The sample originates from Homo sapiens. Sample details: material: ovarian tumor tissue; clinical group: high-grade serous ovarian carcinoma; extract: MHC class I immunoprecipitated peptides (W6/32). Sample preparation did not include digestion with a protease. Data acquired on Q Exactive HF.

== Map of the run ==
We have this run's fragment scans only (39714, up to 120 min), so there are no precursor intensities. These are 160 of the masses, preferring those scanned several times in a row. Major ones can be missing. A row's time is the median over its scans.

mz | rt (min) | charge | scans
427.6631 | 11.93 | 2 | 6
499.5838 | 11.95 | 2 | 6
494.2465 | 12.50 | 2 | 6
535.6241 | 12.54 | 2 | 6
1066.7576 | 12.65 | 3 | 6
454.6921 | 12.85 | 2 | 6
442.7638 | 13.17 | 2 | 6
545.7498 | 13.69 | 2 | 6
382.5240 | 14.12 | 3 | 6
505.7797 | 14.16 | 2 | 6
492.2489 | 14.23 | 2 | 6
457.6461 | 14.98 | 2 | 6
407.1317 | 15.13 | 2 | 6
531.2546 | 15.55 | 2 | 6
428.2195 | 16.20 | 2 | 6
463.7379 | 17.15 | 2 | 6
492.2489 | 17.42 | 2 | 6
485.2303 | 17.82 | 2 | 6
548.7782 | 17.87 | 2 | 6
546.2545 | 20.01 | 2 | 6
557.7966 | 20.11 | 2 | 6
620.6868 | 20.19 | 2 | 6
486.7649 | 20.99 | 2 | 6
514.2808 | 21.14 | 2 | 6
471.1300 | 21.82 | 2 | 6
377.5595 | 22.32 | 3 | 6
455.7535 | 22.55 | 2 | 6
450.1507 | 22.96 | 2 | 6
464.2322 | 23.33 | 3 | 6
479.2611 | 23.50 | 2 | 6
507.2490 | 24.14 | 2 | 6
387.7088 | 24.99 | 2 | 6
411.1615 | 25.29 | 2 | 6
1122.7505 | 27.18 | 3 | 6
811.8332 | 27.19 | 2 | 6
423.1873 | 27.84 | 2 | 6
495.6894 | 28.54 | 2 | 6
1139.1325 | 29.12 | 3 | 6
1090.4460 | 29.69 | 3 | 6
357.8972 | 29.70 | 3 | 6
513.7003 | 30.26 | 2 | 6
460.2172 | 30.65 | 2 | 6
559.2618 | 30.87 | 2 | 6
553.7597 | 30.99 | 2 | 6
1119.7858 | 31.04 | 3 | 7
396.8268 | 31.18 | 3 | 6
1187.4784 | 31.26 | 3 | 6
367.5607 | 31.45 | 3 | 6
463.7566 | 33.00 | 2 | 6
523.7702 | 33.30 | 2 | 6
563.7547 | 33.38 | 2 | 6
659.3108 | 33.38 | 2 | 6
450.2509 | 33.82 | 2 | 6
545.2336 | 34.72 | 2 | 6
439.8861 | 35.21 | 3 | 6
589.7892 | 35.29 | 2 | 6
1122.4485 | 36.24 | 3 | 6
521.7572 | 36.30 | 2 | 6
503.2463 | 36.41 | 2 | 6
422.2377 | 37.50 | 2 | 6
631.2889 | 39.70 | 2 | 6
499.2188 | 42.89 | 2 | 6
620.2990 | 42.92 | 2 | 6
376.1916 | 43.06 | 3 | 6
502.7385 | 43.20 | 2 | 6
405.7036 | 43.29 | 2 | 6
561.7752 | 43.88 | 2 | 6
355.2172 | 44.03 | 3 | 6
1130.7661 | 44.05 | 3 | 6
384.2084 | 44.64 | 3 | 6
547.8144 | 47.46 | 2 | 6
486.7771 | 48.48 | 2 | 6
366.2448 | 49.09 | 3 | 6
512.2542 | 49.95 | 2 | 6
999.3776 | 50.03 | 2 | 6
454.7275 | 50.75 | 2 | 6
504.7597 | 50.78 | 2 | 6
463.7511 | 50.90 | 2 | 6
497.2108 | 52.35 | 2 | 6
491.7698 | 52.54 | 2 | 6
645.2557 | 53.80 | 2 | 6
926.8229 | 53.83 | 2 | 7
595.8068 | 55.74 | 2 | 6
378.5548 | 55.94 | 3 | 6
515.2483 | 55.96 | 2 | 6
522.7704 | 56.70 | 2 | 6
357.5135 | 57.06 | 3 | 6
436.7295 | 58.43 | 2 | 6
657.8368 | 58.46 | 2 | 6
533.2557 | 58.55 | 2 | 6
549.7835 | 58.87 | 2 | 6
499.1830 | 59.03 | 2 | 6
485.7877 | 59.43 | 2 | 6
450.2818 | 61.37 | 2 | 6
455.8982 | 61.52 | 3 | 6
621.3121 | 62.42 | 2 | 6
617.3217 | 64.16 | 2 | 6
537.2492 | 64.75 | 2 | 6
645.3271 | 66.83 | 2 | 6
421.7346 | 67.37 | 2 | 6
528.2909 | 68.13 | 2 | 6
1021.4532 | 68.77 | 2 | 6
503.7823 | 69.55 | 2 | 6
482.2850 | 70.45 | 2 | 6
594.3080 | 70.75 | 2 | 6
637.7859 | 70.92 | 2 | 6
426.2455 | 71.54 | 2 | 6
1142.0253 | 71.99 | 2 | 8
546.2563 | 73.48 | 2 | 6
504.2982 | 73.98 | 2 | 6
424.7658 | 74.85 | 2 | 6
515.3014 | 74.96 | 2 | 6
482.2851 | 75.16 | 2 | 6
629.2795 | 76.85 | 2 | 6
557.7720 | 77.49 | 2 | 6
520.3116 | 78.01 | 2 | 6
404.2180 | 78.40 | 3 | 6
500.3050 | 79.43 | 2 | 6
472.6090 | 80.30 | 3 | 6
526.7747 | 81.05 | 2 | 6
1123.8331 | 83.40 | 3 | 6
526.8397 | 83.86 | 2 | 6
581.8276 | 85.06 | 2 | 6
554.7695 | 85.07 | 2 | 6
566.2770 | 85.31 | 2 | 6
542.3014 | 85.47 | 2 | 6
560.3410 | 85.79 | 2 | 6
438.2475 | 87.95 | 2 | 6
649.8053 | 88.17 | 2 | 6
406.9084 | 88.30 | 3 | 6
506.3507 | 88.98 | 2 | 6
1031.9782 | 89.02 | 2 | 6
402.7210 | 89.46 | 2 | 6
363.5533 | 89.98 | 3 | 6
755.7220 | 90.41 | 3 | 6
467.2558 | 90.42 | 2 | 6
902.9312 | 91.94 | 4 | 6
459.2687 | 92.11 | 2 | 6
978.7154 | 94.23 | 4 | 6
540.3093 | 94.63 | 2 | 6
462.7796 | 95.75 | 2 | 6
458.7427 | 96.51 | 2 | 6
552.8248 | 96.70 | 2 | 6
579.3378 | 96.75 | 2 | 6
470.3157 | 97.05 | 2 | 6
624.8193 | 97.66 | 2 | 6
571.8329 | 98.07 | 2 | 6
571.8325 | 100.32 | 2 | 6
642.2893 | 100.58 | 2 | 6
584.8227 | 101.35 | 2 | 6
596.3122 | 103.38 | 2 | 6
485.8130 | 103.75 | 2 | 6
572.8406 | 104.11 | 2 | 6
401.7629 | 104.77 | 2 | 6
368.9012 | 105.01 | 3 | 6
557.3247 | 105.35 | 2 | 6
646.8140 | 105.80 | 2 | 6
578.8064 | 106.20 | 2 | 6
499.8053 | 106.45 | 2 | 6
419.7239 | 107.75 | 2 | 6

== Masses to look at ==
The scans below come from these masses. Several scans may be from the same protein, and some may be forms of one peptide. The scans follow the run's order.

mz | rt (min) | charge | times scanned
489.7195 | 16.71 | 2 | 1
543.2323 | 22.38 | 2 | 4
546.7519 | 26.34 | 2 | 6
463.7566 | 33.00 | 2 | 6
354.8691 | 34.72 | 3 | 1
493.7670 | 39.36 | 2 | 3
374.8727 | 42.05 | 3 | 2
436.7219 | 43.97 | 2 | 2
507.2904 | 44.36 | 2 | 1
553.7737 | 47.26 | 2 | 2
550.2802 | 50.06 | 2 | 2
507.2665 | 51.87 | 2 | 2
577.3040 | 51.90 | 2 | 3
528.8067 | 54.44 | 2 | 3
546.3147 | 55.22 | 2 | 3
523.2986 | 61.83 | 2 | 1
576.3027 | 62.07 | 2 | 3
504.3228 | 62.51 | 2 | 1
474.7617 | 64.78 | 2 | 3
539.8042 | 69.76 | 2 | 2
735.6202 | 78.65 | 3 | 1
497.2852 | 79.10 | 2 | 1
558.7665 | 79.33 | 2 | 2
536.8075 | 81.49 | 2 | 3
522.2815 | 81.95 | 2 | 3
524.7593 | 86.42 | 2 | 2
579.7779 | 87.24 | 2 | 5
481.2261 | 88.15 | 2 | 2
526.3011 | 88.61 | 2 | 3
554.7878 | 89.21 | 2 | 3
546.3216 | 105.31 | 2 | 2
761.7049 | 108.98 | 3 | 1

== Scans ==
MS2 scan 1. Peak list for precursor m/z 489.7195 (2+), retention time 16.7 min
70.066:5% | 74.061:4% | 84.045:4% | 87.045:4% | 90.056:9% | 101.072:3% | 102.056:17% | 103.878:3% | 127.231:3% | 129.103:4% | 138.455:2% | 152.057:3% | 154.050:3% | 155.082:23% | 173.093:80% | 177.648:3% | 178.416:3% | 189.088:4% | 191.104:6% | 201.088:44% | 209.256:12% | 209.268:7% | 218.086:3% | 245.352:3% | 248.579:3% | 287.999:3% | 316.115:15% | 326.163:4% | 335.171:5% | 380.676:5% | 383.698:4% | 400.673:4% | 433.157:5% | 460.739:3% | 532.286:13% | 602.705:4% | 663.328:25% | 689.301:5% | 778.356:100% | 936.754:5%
Annotation: 90.056 = y1+, 191.104 = y2+, 532.286 = y5+, 663.328 = y6+, 778.356 = y7+, 201.088 = b2+, 316.115 = b3+, 380.676 = y7-H2O++, 173.093 = a2+, 74.061 = imm T, 84.045 = imm E-H2O, 102.056 = imm E
Assignment: AEDMNRATA (0.99)

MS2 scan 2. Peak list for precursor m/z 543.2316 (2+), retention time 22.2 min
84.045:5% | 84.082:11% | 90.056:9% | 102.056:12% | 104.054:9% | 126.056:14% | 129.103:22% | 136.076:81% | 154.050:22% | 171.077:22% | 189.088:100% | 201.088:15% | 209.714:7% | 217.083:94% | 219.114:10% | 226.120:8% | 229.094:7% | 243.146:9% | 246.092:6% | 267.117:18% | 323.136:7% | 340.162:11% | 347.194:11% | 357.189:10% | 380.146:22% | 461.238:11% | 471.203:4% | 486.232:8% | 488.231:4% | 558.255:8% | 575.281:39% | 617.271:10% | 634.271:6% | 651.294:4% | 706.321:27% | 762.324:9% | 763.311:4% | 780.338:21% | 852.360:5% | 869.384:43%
Annotation: 90.056 = y1+, 347.194 = y3+, 461.238 = y4+, 575.281 = y5+, 706.321 = y6+, 869.384 = y7+, 217.083 = b2+, 380.146 = b3+, 201.088 = y2-H2O+, 558.255 = y5-NH3+, 852.360 = y7-NH3+, 189.088 = a2+, 229.094 = internal-NN, 243.146 = internal-NK, 246.092 = internal-MN, 357.189 = internal-NNK, 486.232 = internal-NNKE, 488.231 = internal-MNNK, 84.045 = imm E-H2O, 84.082 = imm K-NH3, 102.056 = imm E, 104.054 = imm M, 136.076 = imm Y
Assignment: SEYMNNKEA (0.99)

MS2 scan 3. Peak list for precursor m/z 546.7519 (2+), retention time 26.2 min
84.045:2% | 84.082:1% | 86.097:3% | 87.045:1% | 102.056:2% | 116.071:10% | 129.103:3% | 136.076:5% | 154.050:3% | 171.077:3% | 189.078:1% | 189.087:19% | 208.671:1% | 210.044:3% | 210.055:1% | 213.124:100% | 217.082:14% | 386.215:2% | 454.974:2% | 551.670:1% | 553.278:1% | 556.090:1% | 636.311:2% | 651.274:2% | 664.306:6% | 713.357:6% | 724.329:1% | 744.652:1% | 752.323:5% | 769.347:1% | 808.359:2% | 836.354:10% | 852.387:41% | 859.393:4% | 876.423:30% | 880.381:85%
Annotation: 116.071 = y1+, 213.124 = y2+, 713.357 = y6+, 876.423 = y7+, 217.082 = b2+, 651.274 = b5+, 752.323 = b6+, 880.381 = b7+, 859.393 = y7-NH3+, 189.087 = a2+, 724.329 = a6+, 852.387 = a7+, 386.215 = internal-RTQ, 84.045 = imm E-H2O, 102.056 = imm E, 136.076 = imm Y
Assignment: SEYDRTQPP (0.99)

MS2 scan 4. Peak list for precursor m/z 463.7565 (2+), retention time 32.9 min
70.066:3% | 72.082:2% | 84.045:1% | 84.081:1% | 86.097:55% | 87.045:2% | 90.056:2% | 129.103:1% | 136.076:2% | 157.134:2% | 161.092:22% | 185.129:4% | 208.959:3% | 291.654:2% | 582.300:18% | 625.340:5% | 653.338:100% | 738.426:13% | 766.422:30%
Annotation: 90.056 = y1+, 161.092 = y2+, 582.300 = b6+, 291.654 = b6++, 653.338 = b7+, 766.422 = b8+, 625.340 = a7+, 738.426 = a8+, 157.134 = internal-AL-CO, 185.129 = internal-AL, 70.066 = imm P, 84.045 = imm E-H2O, 86.097 = imm L/I
Assignment: REAPAGALAA (0.80); alternatively RNVPDALAA (0.10)

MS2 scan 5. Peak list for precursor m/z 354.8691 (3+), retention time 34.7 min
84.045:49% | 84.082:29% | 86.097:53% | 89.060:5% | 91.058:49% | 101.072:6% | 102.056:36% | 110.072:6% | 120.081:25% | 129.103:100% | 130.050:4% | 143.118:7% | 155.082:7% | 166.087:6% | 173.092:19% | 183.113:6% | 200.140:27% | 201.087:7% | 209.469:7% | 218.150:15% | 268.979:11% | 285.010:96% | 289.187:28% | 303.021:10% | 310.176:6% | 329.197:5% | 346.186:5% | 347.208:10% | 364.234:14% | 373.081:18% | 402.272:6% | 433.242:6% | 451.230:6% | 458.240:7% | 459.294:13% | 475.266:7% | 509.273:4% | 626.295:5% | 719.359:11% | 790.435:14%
Annotation: 218.150 = y2+, 289.187 = y3+, 402.272 = y4+, 459.294 = y5+, 200.140 = b2+, 347.208 = b3+, 475.266 = b4+, 183.113 = b2-NH3+, 329.197 = b3-H2O+, 458.240 = b4-NH3+, 84.045 = imm E-H2O, 84.082 = imm K-NH3, 86.097 = imm L/I, 101.072 = imm Q, 102.056 = imm E, 120.081 = imm F
Assignment: KAFQEGIAKA (0.99)

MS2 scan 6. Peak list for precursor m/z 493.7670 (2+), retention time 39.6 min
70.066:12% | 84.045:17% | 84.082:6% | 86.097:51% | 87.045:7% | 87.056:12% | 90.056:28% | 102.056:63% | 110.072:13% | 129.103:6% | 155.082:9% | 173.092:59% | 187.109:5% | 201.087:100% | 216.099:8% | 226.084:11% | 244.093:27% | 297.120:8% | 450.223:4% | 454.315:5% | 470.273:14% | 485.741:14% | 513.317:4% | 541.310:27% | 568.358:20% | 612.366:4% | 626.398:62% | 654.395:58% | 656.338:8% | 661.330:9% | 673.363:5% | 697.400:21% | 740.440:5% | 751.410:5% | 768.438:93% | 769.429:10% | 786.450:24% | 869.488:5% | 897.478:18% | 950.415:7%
Annotation: 90.056 = y1+, 673.363 = y6+, 786.450 = y7+, 201.087 = b2+, 470.273 = b4+, 541.310 = b5+, 654.395 = b6+, 768.438 = b7+, 897.478 = b8+, 656.338 = y6-NH3+, 769.429 = y7-NH3+, 751.410 = b7-NH3+, 173.092 = a2+, 513.317 = a5+, 626.398 = a6+, 740.440 = a7+, 869.488 = a8+, 216.099 = internal-NE-CO, 226.084 = internal-NE-H2O, 244.093 = internal-NE, 454.315 = internal-IRAI, 84.045 = imm E-H2O, 86.097 = imm L/I, 87.056 = imm N, 102.056 = imm E
Assignment: AEIRAINEA (0.99)

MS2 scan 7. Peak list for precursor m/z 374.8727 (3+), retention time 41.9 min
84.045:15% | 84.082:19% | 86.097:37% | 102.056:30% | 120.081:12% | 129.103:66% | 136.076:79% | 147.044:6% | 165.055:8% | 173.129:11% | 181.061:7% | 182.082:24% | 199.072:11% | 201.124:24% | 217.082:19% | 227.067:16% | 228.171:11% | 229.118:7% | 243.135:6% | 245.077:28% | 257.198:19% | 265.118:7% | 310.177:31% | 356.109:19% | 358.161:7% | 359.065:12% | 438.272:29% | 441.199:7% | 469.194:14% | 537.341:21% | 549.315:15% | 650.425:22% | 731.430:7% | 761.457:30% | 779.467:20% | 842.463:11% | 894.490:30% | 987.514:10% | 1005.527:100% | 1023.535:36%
Annotation: 182.082 = y1+, 310.177 = y2+, 438.272 = y3+, 537.341 = y4+, 650.425 = y5+, 779.467 = y6+, 894.490 = y7+, 1023.535 = y8+, 229.118 = b2+, 761.457 = y6-H2O+, 1005.527 = y8-H2O+, 201.124 = a2+, 217.082 = internal-ED-CO, 227.067 = internal-ED-H2O, 228.171 = internal-VK, 243.135 = internal-EL, 245.077 = internal-ED, 257.198 = internal-KK, 358.161 = internal-DEL, 84.045 = imm E-H2O, 84.082 = imm K-NH3, 86.097 = imm L/I, 102.056 = imm E, 136.076 = imm Y
Assignment: VEDELVKKY (0.99)

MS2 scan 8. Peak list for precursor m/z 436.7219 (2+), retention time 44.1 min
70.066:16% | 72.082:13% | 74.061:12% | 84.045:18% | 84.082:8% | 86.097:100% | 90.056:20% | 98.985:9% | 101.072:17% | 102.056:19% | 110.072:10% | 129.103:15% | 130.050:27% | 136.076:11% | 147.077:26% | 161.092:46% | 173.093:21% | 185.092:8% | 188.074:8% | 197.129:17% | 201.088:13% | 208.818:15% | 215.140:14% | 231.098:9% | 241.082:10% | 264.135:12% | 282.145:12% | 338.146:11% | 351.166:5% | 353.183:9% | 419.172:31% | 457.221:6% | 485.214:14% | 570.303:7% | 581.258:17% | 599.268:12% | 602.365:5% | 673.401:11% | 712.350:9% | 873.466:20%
Annotation: 90.056 = y1+, 161.092 = y2+, 231.098 = b2+, 599.268 = b6+, 712.350 = b7+, 581.258 = b6-H2O+, 74.061 = a1+, 264.135 = internal-SPP-H2O, 282.145 = internal-SPP, 70.066 = imm P, 84.045 = imm E-H2O, 86.097 = imm L/I, 102.056 = imm E
Assignment: TESPPSLAA (0.98)

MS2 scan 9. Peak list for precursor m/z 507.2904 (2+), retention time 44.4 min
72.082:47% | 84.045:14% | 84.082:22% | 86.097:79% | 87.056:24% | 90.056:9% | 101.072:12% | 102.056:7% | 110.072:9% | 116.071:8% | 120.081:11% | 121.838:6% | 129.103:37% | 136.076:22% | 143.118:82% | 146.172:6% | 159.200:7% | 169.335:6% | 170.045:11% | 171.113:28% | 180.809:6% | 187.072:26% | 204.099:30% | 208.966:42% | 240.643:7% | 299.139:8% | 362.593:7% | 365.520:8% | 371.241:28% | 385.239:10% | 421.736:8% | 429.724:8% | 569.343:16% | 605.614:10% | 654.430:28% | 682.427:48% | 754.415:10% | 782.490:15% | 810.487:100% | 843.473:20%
Annotation: 90.056 = y1+, 204.099 = y2+, 843.473 = y7+, 171.113 = b2+, 569.343 = b5+, 682.427 = b6+, 810.487 = b7+, 187.072 = y2-NH3+, 143.118 = a2+, 654.430 = a6+, 782.490 = a7+, 72.082 = imm V, 84.045 = imm E-H2O, 86.097 = imm L/I, 87.056 = imm N, 101.072 = imm Q, 102.056 = imm E
Assignment: AVIREIQNA (0.99)

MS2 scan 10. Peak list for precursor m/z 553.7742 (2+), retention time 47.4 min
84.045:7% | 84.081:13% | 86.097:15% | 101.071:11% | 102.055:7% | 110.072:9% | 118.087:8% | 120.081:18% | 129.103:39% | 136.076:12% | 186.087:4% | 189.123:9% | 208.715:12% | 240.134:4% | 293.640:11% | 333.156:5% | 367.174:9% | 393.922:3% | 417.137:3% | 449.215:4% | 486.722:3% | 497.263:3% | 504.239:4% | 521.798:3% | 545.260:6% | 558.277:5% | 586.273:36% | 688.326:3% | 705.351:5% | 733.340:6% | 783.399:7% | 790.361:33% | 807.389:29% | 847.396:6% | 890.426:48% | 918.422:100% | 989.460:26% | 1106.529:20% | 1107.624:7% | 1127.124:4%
Annotation: 118.087 = y1+, 189.123 = y2+, 449.215 = b3+, 586.273 = b4+, 293.640 = b4++, 733.340 = b5+, 367.174 = b5++, 790.361 = b6+, 918.422 = b7+, 989.460 = b8+, 486.722 = b8-NH3++, 558.277 = a4+, 705.351 = a5+, 890.426 = a7+, 545.260 = p-NH3++, 186.087 = internal-GQ, 333.156 = internal-FGQ, 84.045 = imm E-H2O, 101.071 = imm Q, 102.055 = imm E, 110.072 = imm H, 120.081 = imm F, 136.076 = imm Y
Assignment: REYHFGQAV (0.99)

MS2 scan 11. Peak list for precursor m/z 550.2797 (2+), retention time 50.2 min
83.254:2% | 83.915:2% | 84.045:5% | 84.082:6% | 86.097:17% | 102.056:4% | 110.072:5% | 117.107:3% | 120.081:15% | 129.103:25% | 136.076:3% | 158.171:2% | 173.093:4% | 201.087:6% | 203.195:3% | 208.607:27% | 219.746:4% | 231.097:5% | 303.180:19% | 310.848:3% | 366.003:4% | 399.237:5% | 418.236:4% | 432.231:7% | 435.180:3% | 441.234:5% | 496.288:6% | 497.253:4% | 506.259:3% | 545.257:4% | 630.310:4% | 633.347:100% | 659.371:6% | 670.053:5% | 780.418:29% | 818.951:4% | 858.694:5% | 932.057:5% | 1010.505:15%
Annotation: 399.237 = b3+, 496.288 = b4+, 633.347 = b5+, 780.418 = b6+, 441.234 = b7++, 1010.505 = b8+, 201.087 = y2-H2O+, 432.231 = b7-H2O++, 231.097 = internal-TE, 84.045 = imm E-H2O, 86.097 = imm L/I, 102.056 = imm E, 110.072 = imm H, 120.081 = imm F
Assignment: RELPHFTEA (0.99)

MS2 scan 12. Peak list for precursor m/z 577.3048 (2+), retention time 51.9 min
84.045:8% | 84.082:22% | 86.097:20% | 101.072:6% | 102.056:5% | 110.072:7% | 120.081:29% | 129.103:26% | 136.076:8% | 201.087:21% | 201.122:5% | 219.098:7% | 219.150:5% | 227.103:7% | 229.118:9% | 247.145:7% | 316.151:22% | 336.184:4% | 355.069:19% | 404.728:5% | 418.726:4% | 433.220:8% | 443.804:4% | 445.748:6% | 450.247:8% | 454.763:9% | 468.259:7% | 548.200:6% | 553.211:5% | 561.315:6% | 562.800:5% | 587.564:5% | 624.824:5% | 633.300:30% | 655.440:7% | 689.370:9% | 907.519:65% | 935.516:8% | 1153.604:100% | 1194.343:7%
Annotation: 219.098 = y2+, 433.220 = b3+, 561.315 = b4+, 689.370 = b5+, 418.726 = b6++, 935.516 = b7+, 468.259 = b7++, 201.087 = y2-H2O+, 336.184 = b5-H2O++, 907.519 = a7+, 1153.604 = p+, 84.045 = imm E-H2O, 84.082 = imm K-NH3, 101.072 = imm Q, 102.056 = imm E, 120.081 = imm F
Assignment: REFKQFVEA (0.99)

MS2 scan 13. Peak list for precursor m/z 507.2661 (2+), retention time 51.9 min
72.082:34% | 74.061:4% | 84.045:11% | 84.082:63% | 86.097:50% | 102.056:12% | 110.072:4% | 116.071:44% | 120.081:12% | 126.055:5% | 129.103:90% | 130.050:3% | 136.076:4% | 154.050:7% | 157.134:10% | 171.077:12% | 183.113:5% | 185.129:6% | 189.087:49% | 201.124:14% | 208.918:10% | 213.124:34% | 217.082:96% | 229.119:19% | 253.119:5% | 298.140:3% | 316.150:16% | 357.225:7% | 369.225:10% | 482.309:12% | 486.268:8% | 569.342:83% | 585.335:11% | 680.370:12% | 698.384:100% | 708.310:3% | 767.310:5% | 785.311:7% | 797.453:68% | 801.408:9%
Annotation: 116.071 = y1+, 213.124 = y2+, 369.225 = y3+, 482.309 = y4+, 569.342 = y5+, 698.384 = y6+, 797.453 = y7+, 217.082 = b2+, 316.150 = b3+, 801.408 = b7+, 680.370 = y6-H2O+, 298.140 = b3-H2O+, 189.087 = a2+, 183.113 = internal-SL-H2O, 201.124 = internal-SL, 229.119 = internal-EV, 357.225 = internal-SLR, 486.268 = internal-ESLR, 72.082 = imm V, 84.045 = imm E-H2O, 86.097 = imm L/I, 102.056 = imm E
Assignment: SEVESLRPP (0.99)

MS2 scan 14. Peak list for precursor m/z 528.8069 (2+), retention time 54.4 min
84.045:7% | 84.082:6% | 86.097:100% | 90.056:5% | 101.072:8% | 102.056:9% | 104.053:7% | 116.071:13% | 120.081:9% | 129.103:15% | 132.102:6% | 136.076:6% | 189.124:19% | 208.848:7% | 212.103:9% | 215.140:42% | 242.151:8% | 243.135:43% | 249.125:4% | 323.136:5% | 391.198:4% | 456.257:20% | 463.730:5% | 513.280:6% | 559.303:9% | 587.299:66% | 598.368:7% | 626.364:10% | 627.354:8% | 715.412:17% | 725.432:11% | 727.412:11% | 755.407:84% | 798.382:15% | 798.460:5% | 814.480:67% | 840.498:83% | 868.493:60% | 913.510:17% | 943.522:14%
Annotation: 90.056 = y1+, 189.124 = y2+, 715.412 = y6+, 814.480 = y7+, 943.522 = y8+, 243.135 = b2+, 627.354 = b5+, 755.407 = b6+, 868.493 = b7+, 215.140 = a2+, 727.412 = a6+, 840.498 = a7+, 242.151 = internal-QI, 513.280 = internal-VERQ, 84.045 = imm E-H2O, 86.097 = imm L/I, 101.072 = imm Q, 102.056 = imm E
Assignment: LEVERQIVA (0.99)

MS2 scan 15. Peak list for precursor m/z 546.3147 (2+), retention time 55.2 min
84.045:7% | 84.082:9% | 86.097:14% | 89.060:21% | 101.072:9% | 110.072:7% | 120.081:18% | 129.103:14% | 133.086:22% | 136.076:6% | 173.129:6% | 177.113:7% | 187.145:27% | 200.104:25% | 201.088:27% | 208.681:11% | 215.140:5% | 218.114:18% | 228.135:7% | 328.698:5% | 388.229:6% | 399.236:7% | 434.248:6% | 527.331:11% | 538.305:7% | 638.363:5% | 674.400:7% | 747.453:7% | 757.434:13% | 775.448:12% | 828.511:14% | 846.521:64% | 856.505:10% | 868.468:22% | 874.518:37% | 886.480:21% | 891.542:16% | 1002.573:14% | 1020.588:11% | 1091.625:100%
Annotation: 218.114 = y2+, 399.236 = b3+, 527.331 = b4+, 674.400 = b5+, 775.448 = b6+, 388.229 = b6++, 874.518 = b7+, 1002.573 = b8+, 200.104 = y2-H2O+, 201.088 = y2-NH3+, 328.698 = b5-H2O++, 757.434 = b6-H2O+, 856.505 = b7-H2O+, 747.453 = a6+, 846.521 = a7+, 1091.625 = p+, 84.045 = imm E-H2O, 84.082 = imm K-NH3, 86.097 = imm L/I, 101.072 = imm Q, 120.081 = imm F
Assignment: REIKFTVQA (0.99)

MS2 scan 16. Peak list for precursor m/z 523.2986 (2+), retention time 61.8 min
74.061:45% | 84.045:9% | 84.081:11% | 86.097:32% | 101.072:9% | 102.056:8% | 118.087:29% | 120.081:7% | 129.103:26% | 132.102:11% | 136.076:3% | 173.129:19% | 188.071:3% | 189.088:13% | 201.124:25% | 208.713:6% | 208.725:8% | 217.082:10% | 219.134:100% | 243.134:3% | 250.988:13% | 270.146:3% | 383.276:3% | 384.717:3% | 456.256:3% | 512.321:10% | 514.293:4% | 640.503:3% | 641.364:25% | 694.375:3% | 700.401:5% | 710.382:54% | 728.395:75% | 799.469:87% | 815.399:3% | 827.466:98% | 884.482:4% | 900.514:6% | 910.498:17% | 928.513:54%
Annotation: 118.087 = y1+, 219.134 = y2+, 383.276 = b3+, 512.321 = b4+, 641.364 = b5+, 728.395 = b6+, 827.466 = b7+, 928.513 = b8+, 201.124 = y2-H2O+, 710.382 = b6-H2O+, 910.498 = b8-H2O+, 700.401 = a6+, 799.469 = a7+, 900.514 = a8+, 514.293 = p-H2O++, 189.088 = internal-ES-CO, 217.082 = internal-ES, 243.134 = internal-IE, 74.061 = imm T, 84.045 = imm E-H2O, 86.097 = imm L/I, 102.056 = imm E
Assignment: RLIEESVTV (0.99)

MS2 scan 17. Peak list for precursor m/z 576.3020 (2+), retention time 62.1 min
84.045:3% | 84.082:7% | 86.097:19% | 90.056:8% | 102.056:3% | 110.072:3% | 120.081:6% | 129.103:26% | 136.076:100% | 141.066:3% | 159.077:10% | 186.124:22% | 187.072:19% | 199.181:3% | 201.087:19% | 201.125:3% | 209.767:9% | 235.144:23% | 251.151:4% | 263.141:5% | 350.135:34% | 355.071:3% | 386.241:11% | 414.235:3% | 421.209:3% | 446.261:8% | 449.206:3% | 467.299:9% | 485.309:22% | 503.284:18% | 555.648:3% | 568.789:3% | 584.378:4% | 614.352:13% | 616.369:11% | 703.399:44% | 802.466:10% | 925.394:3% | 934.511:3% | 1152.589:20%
Annotation: 90.056 = y1+, 446.261 = y4+, 503.284 = y5+, 616.369 = y6+, 703.399 = y7+, 802.466 = y8+, 187.072 = b2+, 350.135 = b3+, 449.206 = b4+, 201.087 = y2-H2O+, 159.077 = a2+, 421.209 = a4+, 186.124 = internal-GK, 201.125 = internal-SL, 235.144 = internal-YV-CO, 263.141 = internal-YV, 386.241 = internal-SLGK, 414.235 = internal-GKVE, 84.045 = imm E-H2O, 84.082 = imm K-NH3, 86.097 = imm L/I, 102.056 = imm E, 136.076 = imm Y
Assignment: GEYVSLGKVEA (0.99)

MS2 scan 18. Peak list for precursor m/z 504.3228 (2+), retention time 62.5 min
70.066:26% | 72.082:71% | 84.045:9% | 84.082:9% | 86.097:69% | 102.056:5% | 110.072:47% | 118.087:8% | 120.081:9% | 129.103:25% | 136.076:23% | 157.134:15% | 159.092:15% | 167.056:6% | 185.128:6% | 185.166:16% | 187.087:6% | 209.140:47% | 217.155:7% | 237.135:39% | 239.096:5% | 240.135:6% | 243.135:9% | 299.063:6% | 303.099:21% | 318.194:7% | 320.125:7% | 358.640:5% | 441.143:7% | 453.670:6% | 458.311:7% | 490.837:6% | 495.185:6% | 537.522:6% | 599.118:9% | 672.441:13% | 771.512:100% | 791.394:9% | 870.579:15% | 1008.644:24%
Annotation: 458.311 = y4+, 672.441 = y6+, 771.512 = y7+, 870.579 = y8+, 237.135 = b2+, 318.194 = b3-H2O+, 209.140 = a2+, 72.082 = imm V, 86.097 = imm L/I, 110.072 = imm H
Assignment: HVVTLLVRA (0.90)

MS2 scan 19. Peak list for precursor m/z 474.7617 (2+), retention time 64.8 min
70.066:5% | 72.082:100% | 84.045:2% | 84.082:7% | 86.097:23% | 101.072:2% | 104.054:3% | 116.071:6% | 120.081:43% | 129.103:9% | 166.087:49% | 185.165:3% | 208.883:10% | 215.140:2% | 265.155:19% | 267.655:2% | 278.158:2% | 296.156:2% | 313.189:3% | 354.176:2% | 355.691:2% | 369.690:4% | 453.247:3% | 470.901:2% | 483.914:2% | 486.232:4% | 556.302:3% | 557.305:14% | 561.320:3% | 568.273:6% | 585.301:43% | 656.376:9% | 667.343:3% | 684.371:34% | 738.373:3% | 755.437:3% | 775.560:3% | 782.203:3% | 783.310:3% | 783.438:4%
Annotation: 166.087 = y1+, 265.155 = y2+, 486.232 = b5+, 585.301 = b6+, 684.371 = b7+, 783.438 = b8+, 354.176 = b4-H2O+, 568.273 = b6-NH3+, 667.343 = b7-NH3+, 101.072 = a2+, 557.305 = a6+, 656.376 = a7+, 313.189 = internal-NVV, 72.082 = imm V, 84.082 = imm K-NH3, 120.081 = imm F
Assignment: GADKNVVVF (0.98)

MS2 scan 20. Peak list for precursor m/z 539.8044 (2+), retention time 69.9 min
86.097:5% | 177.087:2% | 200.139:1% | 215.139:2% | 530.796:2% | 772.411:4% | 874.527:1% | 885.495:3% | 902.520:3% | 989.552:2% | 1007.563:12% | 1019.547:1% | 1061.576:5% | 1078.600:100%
Annotation: 177.087 = y2+, 902.520 = b7+, 989.552 = b8+, 772.411 = b6-NH3+, 885.495 = b7-NH3+, 874.527 = a7+, 530.796 = p-H2O++, 1078.600 = p+, 86.097 = imm L/I
Assignment: RERFSLLSA (0.90)

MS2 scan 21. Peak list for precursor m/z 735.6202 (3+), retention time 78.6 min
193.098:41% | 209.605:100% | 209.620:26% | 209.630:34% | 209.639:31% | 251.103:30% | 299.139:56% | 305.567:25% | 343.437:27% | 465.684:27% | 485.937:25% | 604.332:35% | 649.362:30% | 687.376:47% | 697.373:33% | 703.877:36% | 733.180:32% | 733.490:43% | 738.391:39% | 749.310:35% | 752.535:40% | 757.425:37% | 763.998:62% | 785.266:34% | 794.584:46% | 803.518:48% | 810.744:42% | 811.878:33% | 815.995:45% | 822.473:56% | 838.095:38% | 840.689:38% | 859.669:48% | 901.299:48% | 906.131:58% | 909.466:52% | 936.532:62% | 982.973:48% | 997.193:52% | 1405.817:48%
Annotation: nothing assigned
Assignment: unassigned

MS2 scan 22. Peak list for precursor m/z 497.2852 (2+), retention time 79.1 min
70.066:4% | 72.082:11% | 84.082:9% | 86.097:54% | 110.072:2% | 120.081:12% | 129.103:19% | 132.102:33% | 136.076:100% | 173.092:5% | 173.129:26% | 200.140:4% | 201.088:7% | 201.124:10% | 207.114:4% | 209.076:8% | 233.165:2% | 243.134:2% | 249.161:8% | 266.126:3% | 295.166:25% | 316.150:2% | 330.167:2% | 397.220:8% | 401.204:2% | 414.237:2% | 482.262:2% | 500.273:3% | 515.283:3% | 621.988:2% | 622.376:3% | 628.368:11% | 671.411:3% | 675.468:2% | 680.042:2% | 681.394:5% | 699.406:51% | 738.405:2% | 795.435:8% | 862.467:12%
Annotation: 132.102 = y1+, 295.166 = y2+, 200.140 = b2+, 414.237 = b4+, 515.283 = b5+, 628.368 = b6+, 699.406 = b7+, 862.467 = b8+, 681.394 = b7-H2O+, 671.411 = a7+, 316.150 = internal-VDT, 330.167 = internal-DTL, 72.082 = imm V, 84.082 = imm K-NH3, 86.097 = imm L/I, 136.076 = imm Y
Assignment: KAVDTLAYL (0.99)
Another precursor seems to contribute: SIAEVVHQL, charge 2, m/z 498.28; its peaks: 201.124 = b2+, 397.220 = y3+, 401.204 = b4+, 500.273 = b5+, 795.435 = y7+

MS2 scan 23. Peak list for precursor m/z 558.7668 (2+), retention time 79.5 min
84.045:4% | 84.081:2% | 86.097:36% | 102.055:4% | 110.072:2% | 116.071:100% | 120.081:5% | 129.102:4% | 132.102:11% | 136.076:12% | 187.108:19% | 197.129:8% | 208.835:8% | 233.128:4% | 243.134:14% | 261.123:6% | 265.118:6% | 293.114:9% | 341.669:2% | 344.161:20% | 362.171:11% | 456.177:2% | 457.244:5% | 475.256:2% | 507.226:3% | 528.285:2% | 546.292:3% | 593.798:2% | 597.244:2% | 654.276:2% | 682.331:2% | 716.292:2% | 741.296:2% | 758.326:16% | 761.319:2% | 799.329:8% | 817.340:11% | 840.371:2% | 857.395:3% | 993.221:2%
Annotation: 116.071 = y1+, 187.108 = y2+, 293.114 = b2+, 456.177 = b3+, 716.292 = b5+, 817.340 = b6+, 546.292 = y5-H2O+, 799.329 = b6-H2O+, 265.118 = a2+, 233.128 = internal-YP-CO, 261.123 = internal-YP, 344.161 = internal-PYT-H2O, 362.171 = internal-PYT, 475.256 = internal-PYTL, 84.045 = imm E-H2O, 86.097 = imm L/I, 102.055 = imm E, 136.076 = imm Y
Assignment: YEYPYTLAP (0.99)

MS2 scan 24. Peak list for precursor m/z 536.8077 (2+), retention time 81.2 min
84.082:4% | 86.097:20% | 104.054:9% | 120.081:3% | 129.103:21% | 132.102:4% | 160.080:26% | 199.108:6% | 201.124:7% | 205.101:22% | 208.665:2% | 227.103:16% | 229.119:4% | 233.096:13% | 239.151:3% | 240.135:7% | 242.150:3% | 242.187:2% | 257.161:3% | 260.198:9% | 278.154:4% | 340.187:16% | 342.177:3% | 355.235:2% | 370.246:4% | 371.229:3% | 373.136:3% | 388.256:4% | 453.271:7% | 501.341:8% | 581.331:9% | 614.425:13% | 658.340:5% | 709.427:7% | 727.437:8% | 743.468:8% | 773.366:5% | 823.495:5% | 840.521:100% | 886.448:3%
Annotation: 132.102 = y1+, 260.198 = y2+, 388.256 = y3+, 501.341 = y4+, 614.425 = y5+, 743.468 = y6+, 840.521 = y7+, 233.096 = b2+, 242.187 = y2-H2O+, 370.246 = y3-H2O+, 371.229 = y3-NH3+, 823.495 = y7-NH3+, 205.101 = a2+, 199.108 = internal-TP, 227.103 = internal-PE, 242.150 = internal-IQ, 257.161 = internal-QK, 340.187 = internal-PEI, 355.235 = internal-IIQ, 453.271 = internal-PEII, 581.331 = internal-PEIIQ, 709.427 = internal-PEIIQK, 84.082 = imm K-NH3, 86.097 = imm L/I, 104.054 = imm M
Assignment: MTPEIIQKL (0.99)

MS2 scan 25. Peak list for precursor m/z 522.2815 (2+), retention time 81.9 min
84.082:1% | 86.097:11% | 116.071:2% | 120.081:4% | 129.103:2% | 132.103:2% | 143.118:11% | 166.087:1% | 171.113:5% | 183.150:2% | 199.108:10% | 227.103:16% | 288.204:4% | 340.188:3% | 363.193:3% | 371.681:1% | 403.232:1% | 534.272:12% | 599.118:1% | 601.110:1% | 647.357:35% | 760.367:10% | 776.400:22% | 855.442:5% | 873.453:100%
Annotation: 132.103 = y1+, 288.204 = y2+, 403.232 = y3+, 534.272 = y4+, 647.357 = y5+, 776.400 = y6+, 873.453 = y7+, 171.113 = b2+, 855.442 = y7-H2O+, 143.118 = a2+, 199.108 = internal-PE-CO, 227.103 = internal-PE, 340.188 = internal-PEI, 86.097 = imm L/I
Assignment: AVPEIMDRI (0.99)

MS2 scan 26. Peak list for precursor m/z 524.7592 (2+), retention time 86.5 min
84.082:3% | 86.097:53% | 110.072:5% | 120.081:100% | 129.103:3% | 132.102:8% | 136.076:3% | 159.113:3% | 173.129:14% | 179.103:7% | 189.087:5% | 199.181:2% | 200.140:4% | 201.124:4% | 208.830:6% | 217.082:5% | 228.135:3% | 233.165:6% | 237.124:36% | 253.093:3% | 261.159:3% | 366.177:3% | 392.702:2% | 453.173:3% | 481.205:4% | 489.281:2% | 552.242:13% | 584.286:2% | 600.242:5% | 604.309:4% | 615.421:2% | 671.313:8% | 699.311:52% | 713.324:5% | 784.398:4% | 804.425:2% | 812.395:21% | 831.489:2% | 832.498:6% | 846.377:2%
Annotation: 237.124 = y2+, 366.177 = b3+, 481.205 = b4+, 552.242 = b5+, 699.311 = b6+, 812.395 = b7+, 201.124 = a2+, 671.313 = a6+, 784.398 = a7+, 233.165 = internal-FI-CO, 253.093 = internal-HD, 261.159 = internal-FI, 453.173 = internal-EHDA, 86.097 = imm L/I, 110.072 = imm H, 120.081 = imm F
Assignment: VEHDAFIFA (0.98)

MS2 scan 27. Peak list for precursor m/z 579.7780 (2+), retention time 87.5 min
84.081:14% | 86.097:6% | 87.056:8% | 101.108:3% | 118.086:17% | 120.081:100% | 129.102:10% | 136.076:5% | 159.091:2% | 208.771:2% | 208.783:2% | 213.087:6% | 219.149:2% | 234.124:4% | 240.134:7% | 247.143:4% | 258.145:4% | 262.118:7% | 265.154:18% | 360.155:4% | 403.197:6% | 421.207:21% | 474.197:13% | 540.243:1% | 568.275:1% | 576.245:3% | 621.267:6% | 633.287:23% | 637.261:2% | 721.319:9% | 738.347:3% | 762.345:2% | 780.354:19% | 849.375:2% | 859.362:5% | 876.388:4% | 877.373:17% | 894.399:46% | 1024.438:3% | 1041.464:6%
Annotation: 118.086 = y1+, 265.154 = y2+, 738.347 = y6+, 258.145 = b2+, 421.207 = b3+, 633.287 = b5+, 780.354 = b6+, 894.399 = b7+, 1041.464 = b8+, 247.143 = y2-H2O+, 721.319 = y6-NH3+, 240.134 = b2-H2O+, 403.197 = b3-H2O+, 762.345 = b6-H2O+, 876.388 = b7-H2O+, 877.373 = b7-NH3+, 1024.438 = b8-NH3+, 101.108 = a1+, 213.087 = internal-PD, 234.124 = internal-FN-CO, 262.118 = internal-FN, 360.155 = internal-PDF, 474.197 = internal-PDFN, 621.267 = internal-PDFNF, 84.081 = imm K-NH3, 87.056 = imm N, 120.081 = imm F, 136.076 = imm Y
Assignment: KEYPDFNFV (0.99)

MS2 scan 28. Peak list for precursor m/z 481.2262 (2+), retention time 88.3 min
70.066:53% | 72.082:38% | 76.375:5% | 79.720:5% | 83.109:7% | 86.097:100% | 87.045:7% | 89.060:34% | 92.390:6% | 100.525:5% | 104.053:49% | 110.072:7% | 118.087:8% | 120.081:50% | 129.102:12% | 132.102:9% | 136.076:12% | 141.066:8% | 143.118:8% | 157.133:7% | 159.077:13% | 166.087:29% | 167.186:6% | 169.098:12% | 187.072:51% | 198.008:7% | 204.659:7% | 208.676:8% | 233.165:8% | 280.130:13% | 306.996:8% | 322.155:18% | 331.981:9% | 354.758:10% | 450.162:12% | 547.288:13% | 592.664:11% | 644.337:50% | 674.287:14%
Annotation: 166.087 = y1+, 280.130 = y2+, 547.288 = y5+, 644.337 = y6+, 187.072 = b2+, 159.077 = a2+, 70.066 = imm P, 86.097 = imm L/I, 104.053 = imm M, 120.081 = imm F
Assignment: GEMPPGLNF (0.99)

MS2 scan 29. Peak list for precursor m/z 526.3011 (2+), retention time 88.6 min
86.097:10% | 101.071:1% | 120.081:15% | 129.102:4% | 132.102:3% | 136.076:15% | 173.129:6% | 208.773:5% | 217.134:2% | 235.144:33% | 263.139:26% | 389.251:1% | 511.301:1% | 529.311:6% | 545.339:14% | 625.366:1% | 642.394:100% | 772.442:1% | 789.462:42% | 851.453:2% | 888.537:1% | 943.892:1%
Annotation: 132.102 = y1+, 389.251 = y3+, 545.339 = y5+, 642.394 = y6+, 789.462 = y7+, 888.537 = y8+, 263.139 = b2+, 625.366 = y6-NH3+, 772.442 = y7-NH3+, 235.144 = a2+, 511.301 = internal-PGVTR, 86.097 = imm L/I, 120.081 = imm F, 136.076 = imm Y
Assignment: YVFPGVTRL (0.99)

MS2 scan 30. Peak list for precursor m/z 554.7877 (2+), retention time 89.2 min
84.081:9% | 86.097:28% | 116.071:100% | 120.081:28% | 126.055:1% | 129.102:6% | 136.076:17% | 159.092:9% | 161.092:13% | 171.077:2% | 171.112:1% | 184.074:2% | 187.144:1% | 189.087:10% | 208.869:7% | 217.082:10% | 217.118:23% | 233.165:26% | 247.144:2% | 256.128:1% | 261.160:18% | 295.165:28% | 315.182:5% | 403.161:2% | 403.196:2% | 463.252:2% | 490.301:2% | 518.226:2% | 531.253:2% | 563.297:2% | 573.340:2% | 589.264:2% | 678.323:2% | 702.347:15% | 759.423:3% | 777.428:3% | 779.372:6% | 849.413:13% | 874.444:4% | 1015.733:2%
Annotation: 116.071 = y1+, 217.118 = y2+, 217.082 = b2+, 403.161 = b3+, 531.253 = b4+, 678.323 = b5+, 779.372 = b6+, 874.444 = b7-H2O+, 189.087 = a2+, 315.182 = internal-WK, 463.252 = internal-FTIT, 490.301 = internal-KFTI, 563.297 = internal-WKFT, 84.081 = imm K-NH3, 86.097 = imm L/I, 120.081 = imm F, 159.092 = imm W
Assignment: SEWKFTITP (0.99)

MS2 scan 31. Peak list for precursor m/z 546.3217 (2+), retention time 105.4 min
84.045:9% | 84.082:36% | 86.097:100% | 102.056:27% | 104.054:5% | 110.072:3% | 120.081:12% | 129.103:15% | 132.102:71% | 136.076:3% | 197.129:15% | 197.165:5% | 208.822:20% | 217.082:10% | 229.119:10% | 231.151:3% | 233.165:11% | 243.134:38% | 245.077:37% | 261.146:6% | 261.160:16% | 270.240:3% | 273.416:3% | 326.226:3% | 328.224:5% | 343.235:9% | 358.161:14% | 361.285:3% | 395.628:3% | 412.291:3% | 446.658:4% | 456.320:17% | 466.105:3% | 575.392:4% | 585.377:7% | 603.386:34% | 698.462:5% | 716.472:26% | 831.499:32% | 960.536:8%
Annotation: 132.102 = y1+, 261.146 = y2+, 343.235 = b3+, 456.320 = b4+, 603.386 = b5+, 716.472 = b6+, 831.499 = b7+, 960.536 = b8+, 243.134 = y2-H2O+, 358.161 = y3-H2O+, 585.377 = b5-H2O+, 698.462 = b6-H2O+, 575.392 = a5+, 217.082 = internal-DE-CO, 229.119 = internal-ID, 233.165 = internal-LF-CO, 245.077 = internal-DE, 261.160 = internal-LF, 328.224 = internal-TIL, 84.045 = imm E-H2O, 84.082 = imm K-NH3, 86.097 = imm L/I, 102.056 = imm E, 120.081 = imm F
Assignment: KTILFIDEI (0.99)

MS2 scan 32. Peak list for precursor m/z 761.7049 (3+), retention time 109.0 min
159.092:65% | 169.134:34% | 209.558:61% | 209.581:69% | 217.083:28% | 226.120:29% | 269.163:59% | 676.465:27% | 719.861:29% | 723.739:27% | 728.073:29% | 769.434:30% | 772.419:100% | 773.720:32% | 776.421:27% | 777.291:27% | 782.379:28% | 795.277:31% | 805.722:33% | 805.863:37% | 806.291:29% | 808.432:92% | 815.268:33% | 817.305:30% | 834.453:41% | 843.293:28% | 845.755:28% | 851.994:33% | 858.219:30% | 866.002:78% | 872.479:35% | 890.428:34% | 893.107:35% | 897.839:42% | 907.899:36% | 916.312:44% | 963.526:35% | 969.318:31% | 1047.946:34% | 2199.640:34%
Annotation: nothing assigned
Assignment: no peptide assigned

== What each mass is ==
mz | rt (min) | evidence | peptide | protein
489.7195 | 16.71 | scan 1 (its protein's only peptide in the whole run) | AEDMNRATA | LAMA4 (rests on one peptide)
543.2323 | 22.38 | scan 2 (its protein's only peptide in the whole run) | SEYMNNKEA | IK (rests on one peptide)
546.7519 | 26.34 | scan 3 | SEYDRTQPP | PKP4
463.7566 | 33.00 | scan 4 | REAPAGALAA (uncertain) | DHPS, if the peptide is right
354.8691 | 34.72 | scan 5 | KAFQEGIAKA | BAZ1B
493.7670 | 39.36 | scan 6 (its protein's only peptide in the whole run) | AEIRAINEA | ANXA6 (rests on one peptide)
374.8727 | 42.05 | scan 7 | VEDELVKKY | BAZ1B
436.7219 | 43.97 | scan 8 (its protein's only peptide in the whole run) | TESPPSLAA | EXD3 (rests on one peptide)
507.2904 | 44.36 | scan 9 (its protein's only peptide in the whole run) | AVIREIQNA | ATP13A1 (rests on one peptide)
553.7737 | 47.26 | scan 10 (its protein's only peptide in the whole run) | REYHFGQAV | CFH (rests on one peptide)
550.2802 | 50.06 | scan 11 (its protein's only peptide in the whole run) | RELPHFTEA | ALMS1 (rests on one peptide)
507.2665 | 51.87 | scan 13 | SEVESLRPP | VPS13A
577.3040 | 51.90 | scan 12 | REFKQFVEA | N4BP1
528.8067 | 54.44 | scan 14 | LEVERQIVA | PKP4
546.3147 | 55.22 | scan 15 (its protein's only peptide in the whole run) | REIKFTVQA | SC5D (rests on one peptide)
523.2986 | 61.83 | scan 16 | RLIEESVTV | NUP160
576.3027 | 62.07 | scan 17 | GEYVSLGKVEA | ACSL4 (or a close relative)
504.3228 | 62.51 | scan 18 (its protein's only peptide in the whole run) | HVVTLLVRA | IL18BP (rests on one peptide)
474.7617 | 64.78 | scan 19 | GADKNVVVF | PRPF19
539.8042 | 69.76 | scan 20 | RERFSLLSA | SCARA3
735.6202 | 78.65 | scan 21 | unknown | -
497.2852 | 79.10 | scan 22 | KAVDTLAYL | WRNIP1
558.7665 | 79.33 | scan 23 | YEYPYTLAP | QKI
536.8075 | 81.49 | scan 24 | MTPEIIQKL | PRPF19
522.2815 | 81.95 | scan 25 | AVPEIMDRI | ACSL4 (or a close relative)
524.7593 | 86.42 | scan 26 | VEHDAFIFA | NUP160
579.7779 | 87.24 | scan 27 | KEYPDFNFV | QKI
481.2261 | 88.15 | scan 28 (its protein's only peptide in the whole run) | GEMPPGLNF | PEX19 (rests on one peptide)
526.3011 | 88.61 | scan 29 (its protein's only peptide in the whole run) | YVFPGVTRL | SPATC1L (rests on one peptide)
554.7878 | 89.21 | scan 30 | SEWKFTITP | CAPZA1 (or a close relative)
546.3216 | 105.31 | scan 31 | KTILFIDEI | WRNIP1
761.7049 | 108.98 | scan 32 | unknown | -

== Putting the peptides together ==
- Scans 3 and 14: 2 peptides of Plakophilin-4 (PKP4, Q99569). These scans cover residues 55-63 and 1060-1068 of its 1192 residues.
- Scans 5 and 7: 2 peptides of Tyrosine-protein kinase BAZ1B (BAZ1B, Q9UIG0). These scans cover residues 274-282 and 885-894 of its 1483 residues.
- Scans 16 and 26: 2 peptides of Nuclear pore complex protein Nup160 (NUP160, Q12769). These scans cover residues 293-301 and 611-619 of its 1436 residues.
- Scans 17 and 25: 2 peptides of Long-chain-fatty-acid--CoA ligase 4 (ACSL4, O60488). These scans cover residues 373-381 and 580-590 of its 711 residues. Each could also come from a close relative.
- Scans 19 and 24: 2 peptides of Pre-mRNA-processing factor 19 (PRPF19, Q9UMS4). These scans cover residues 168-176 and 241-249 of its 504 residues.
- Scans 22 and 31: 2 peptides of ATPase WRNIP1 (WRNIP1, Q96S55). These scans cover residues 322-330 and 427-435 of its 665 residues.
- Scans 23 and 27: 2 peptides of KH domain-containing RNA-binding protein QKI (QKI, Q96PU8). These scans cover residues 91-99 and 288-296 of its 341 residues.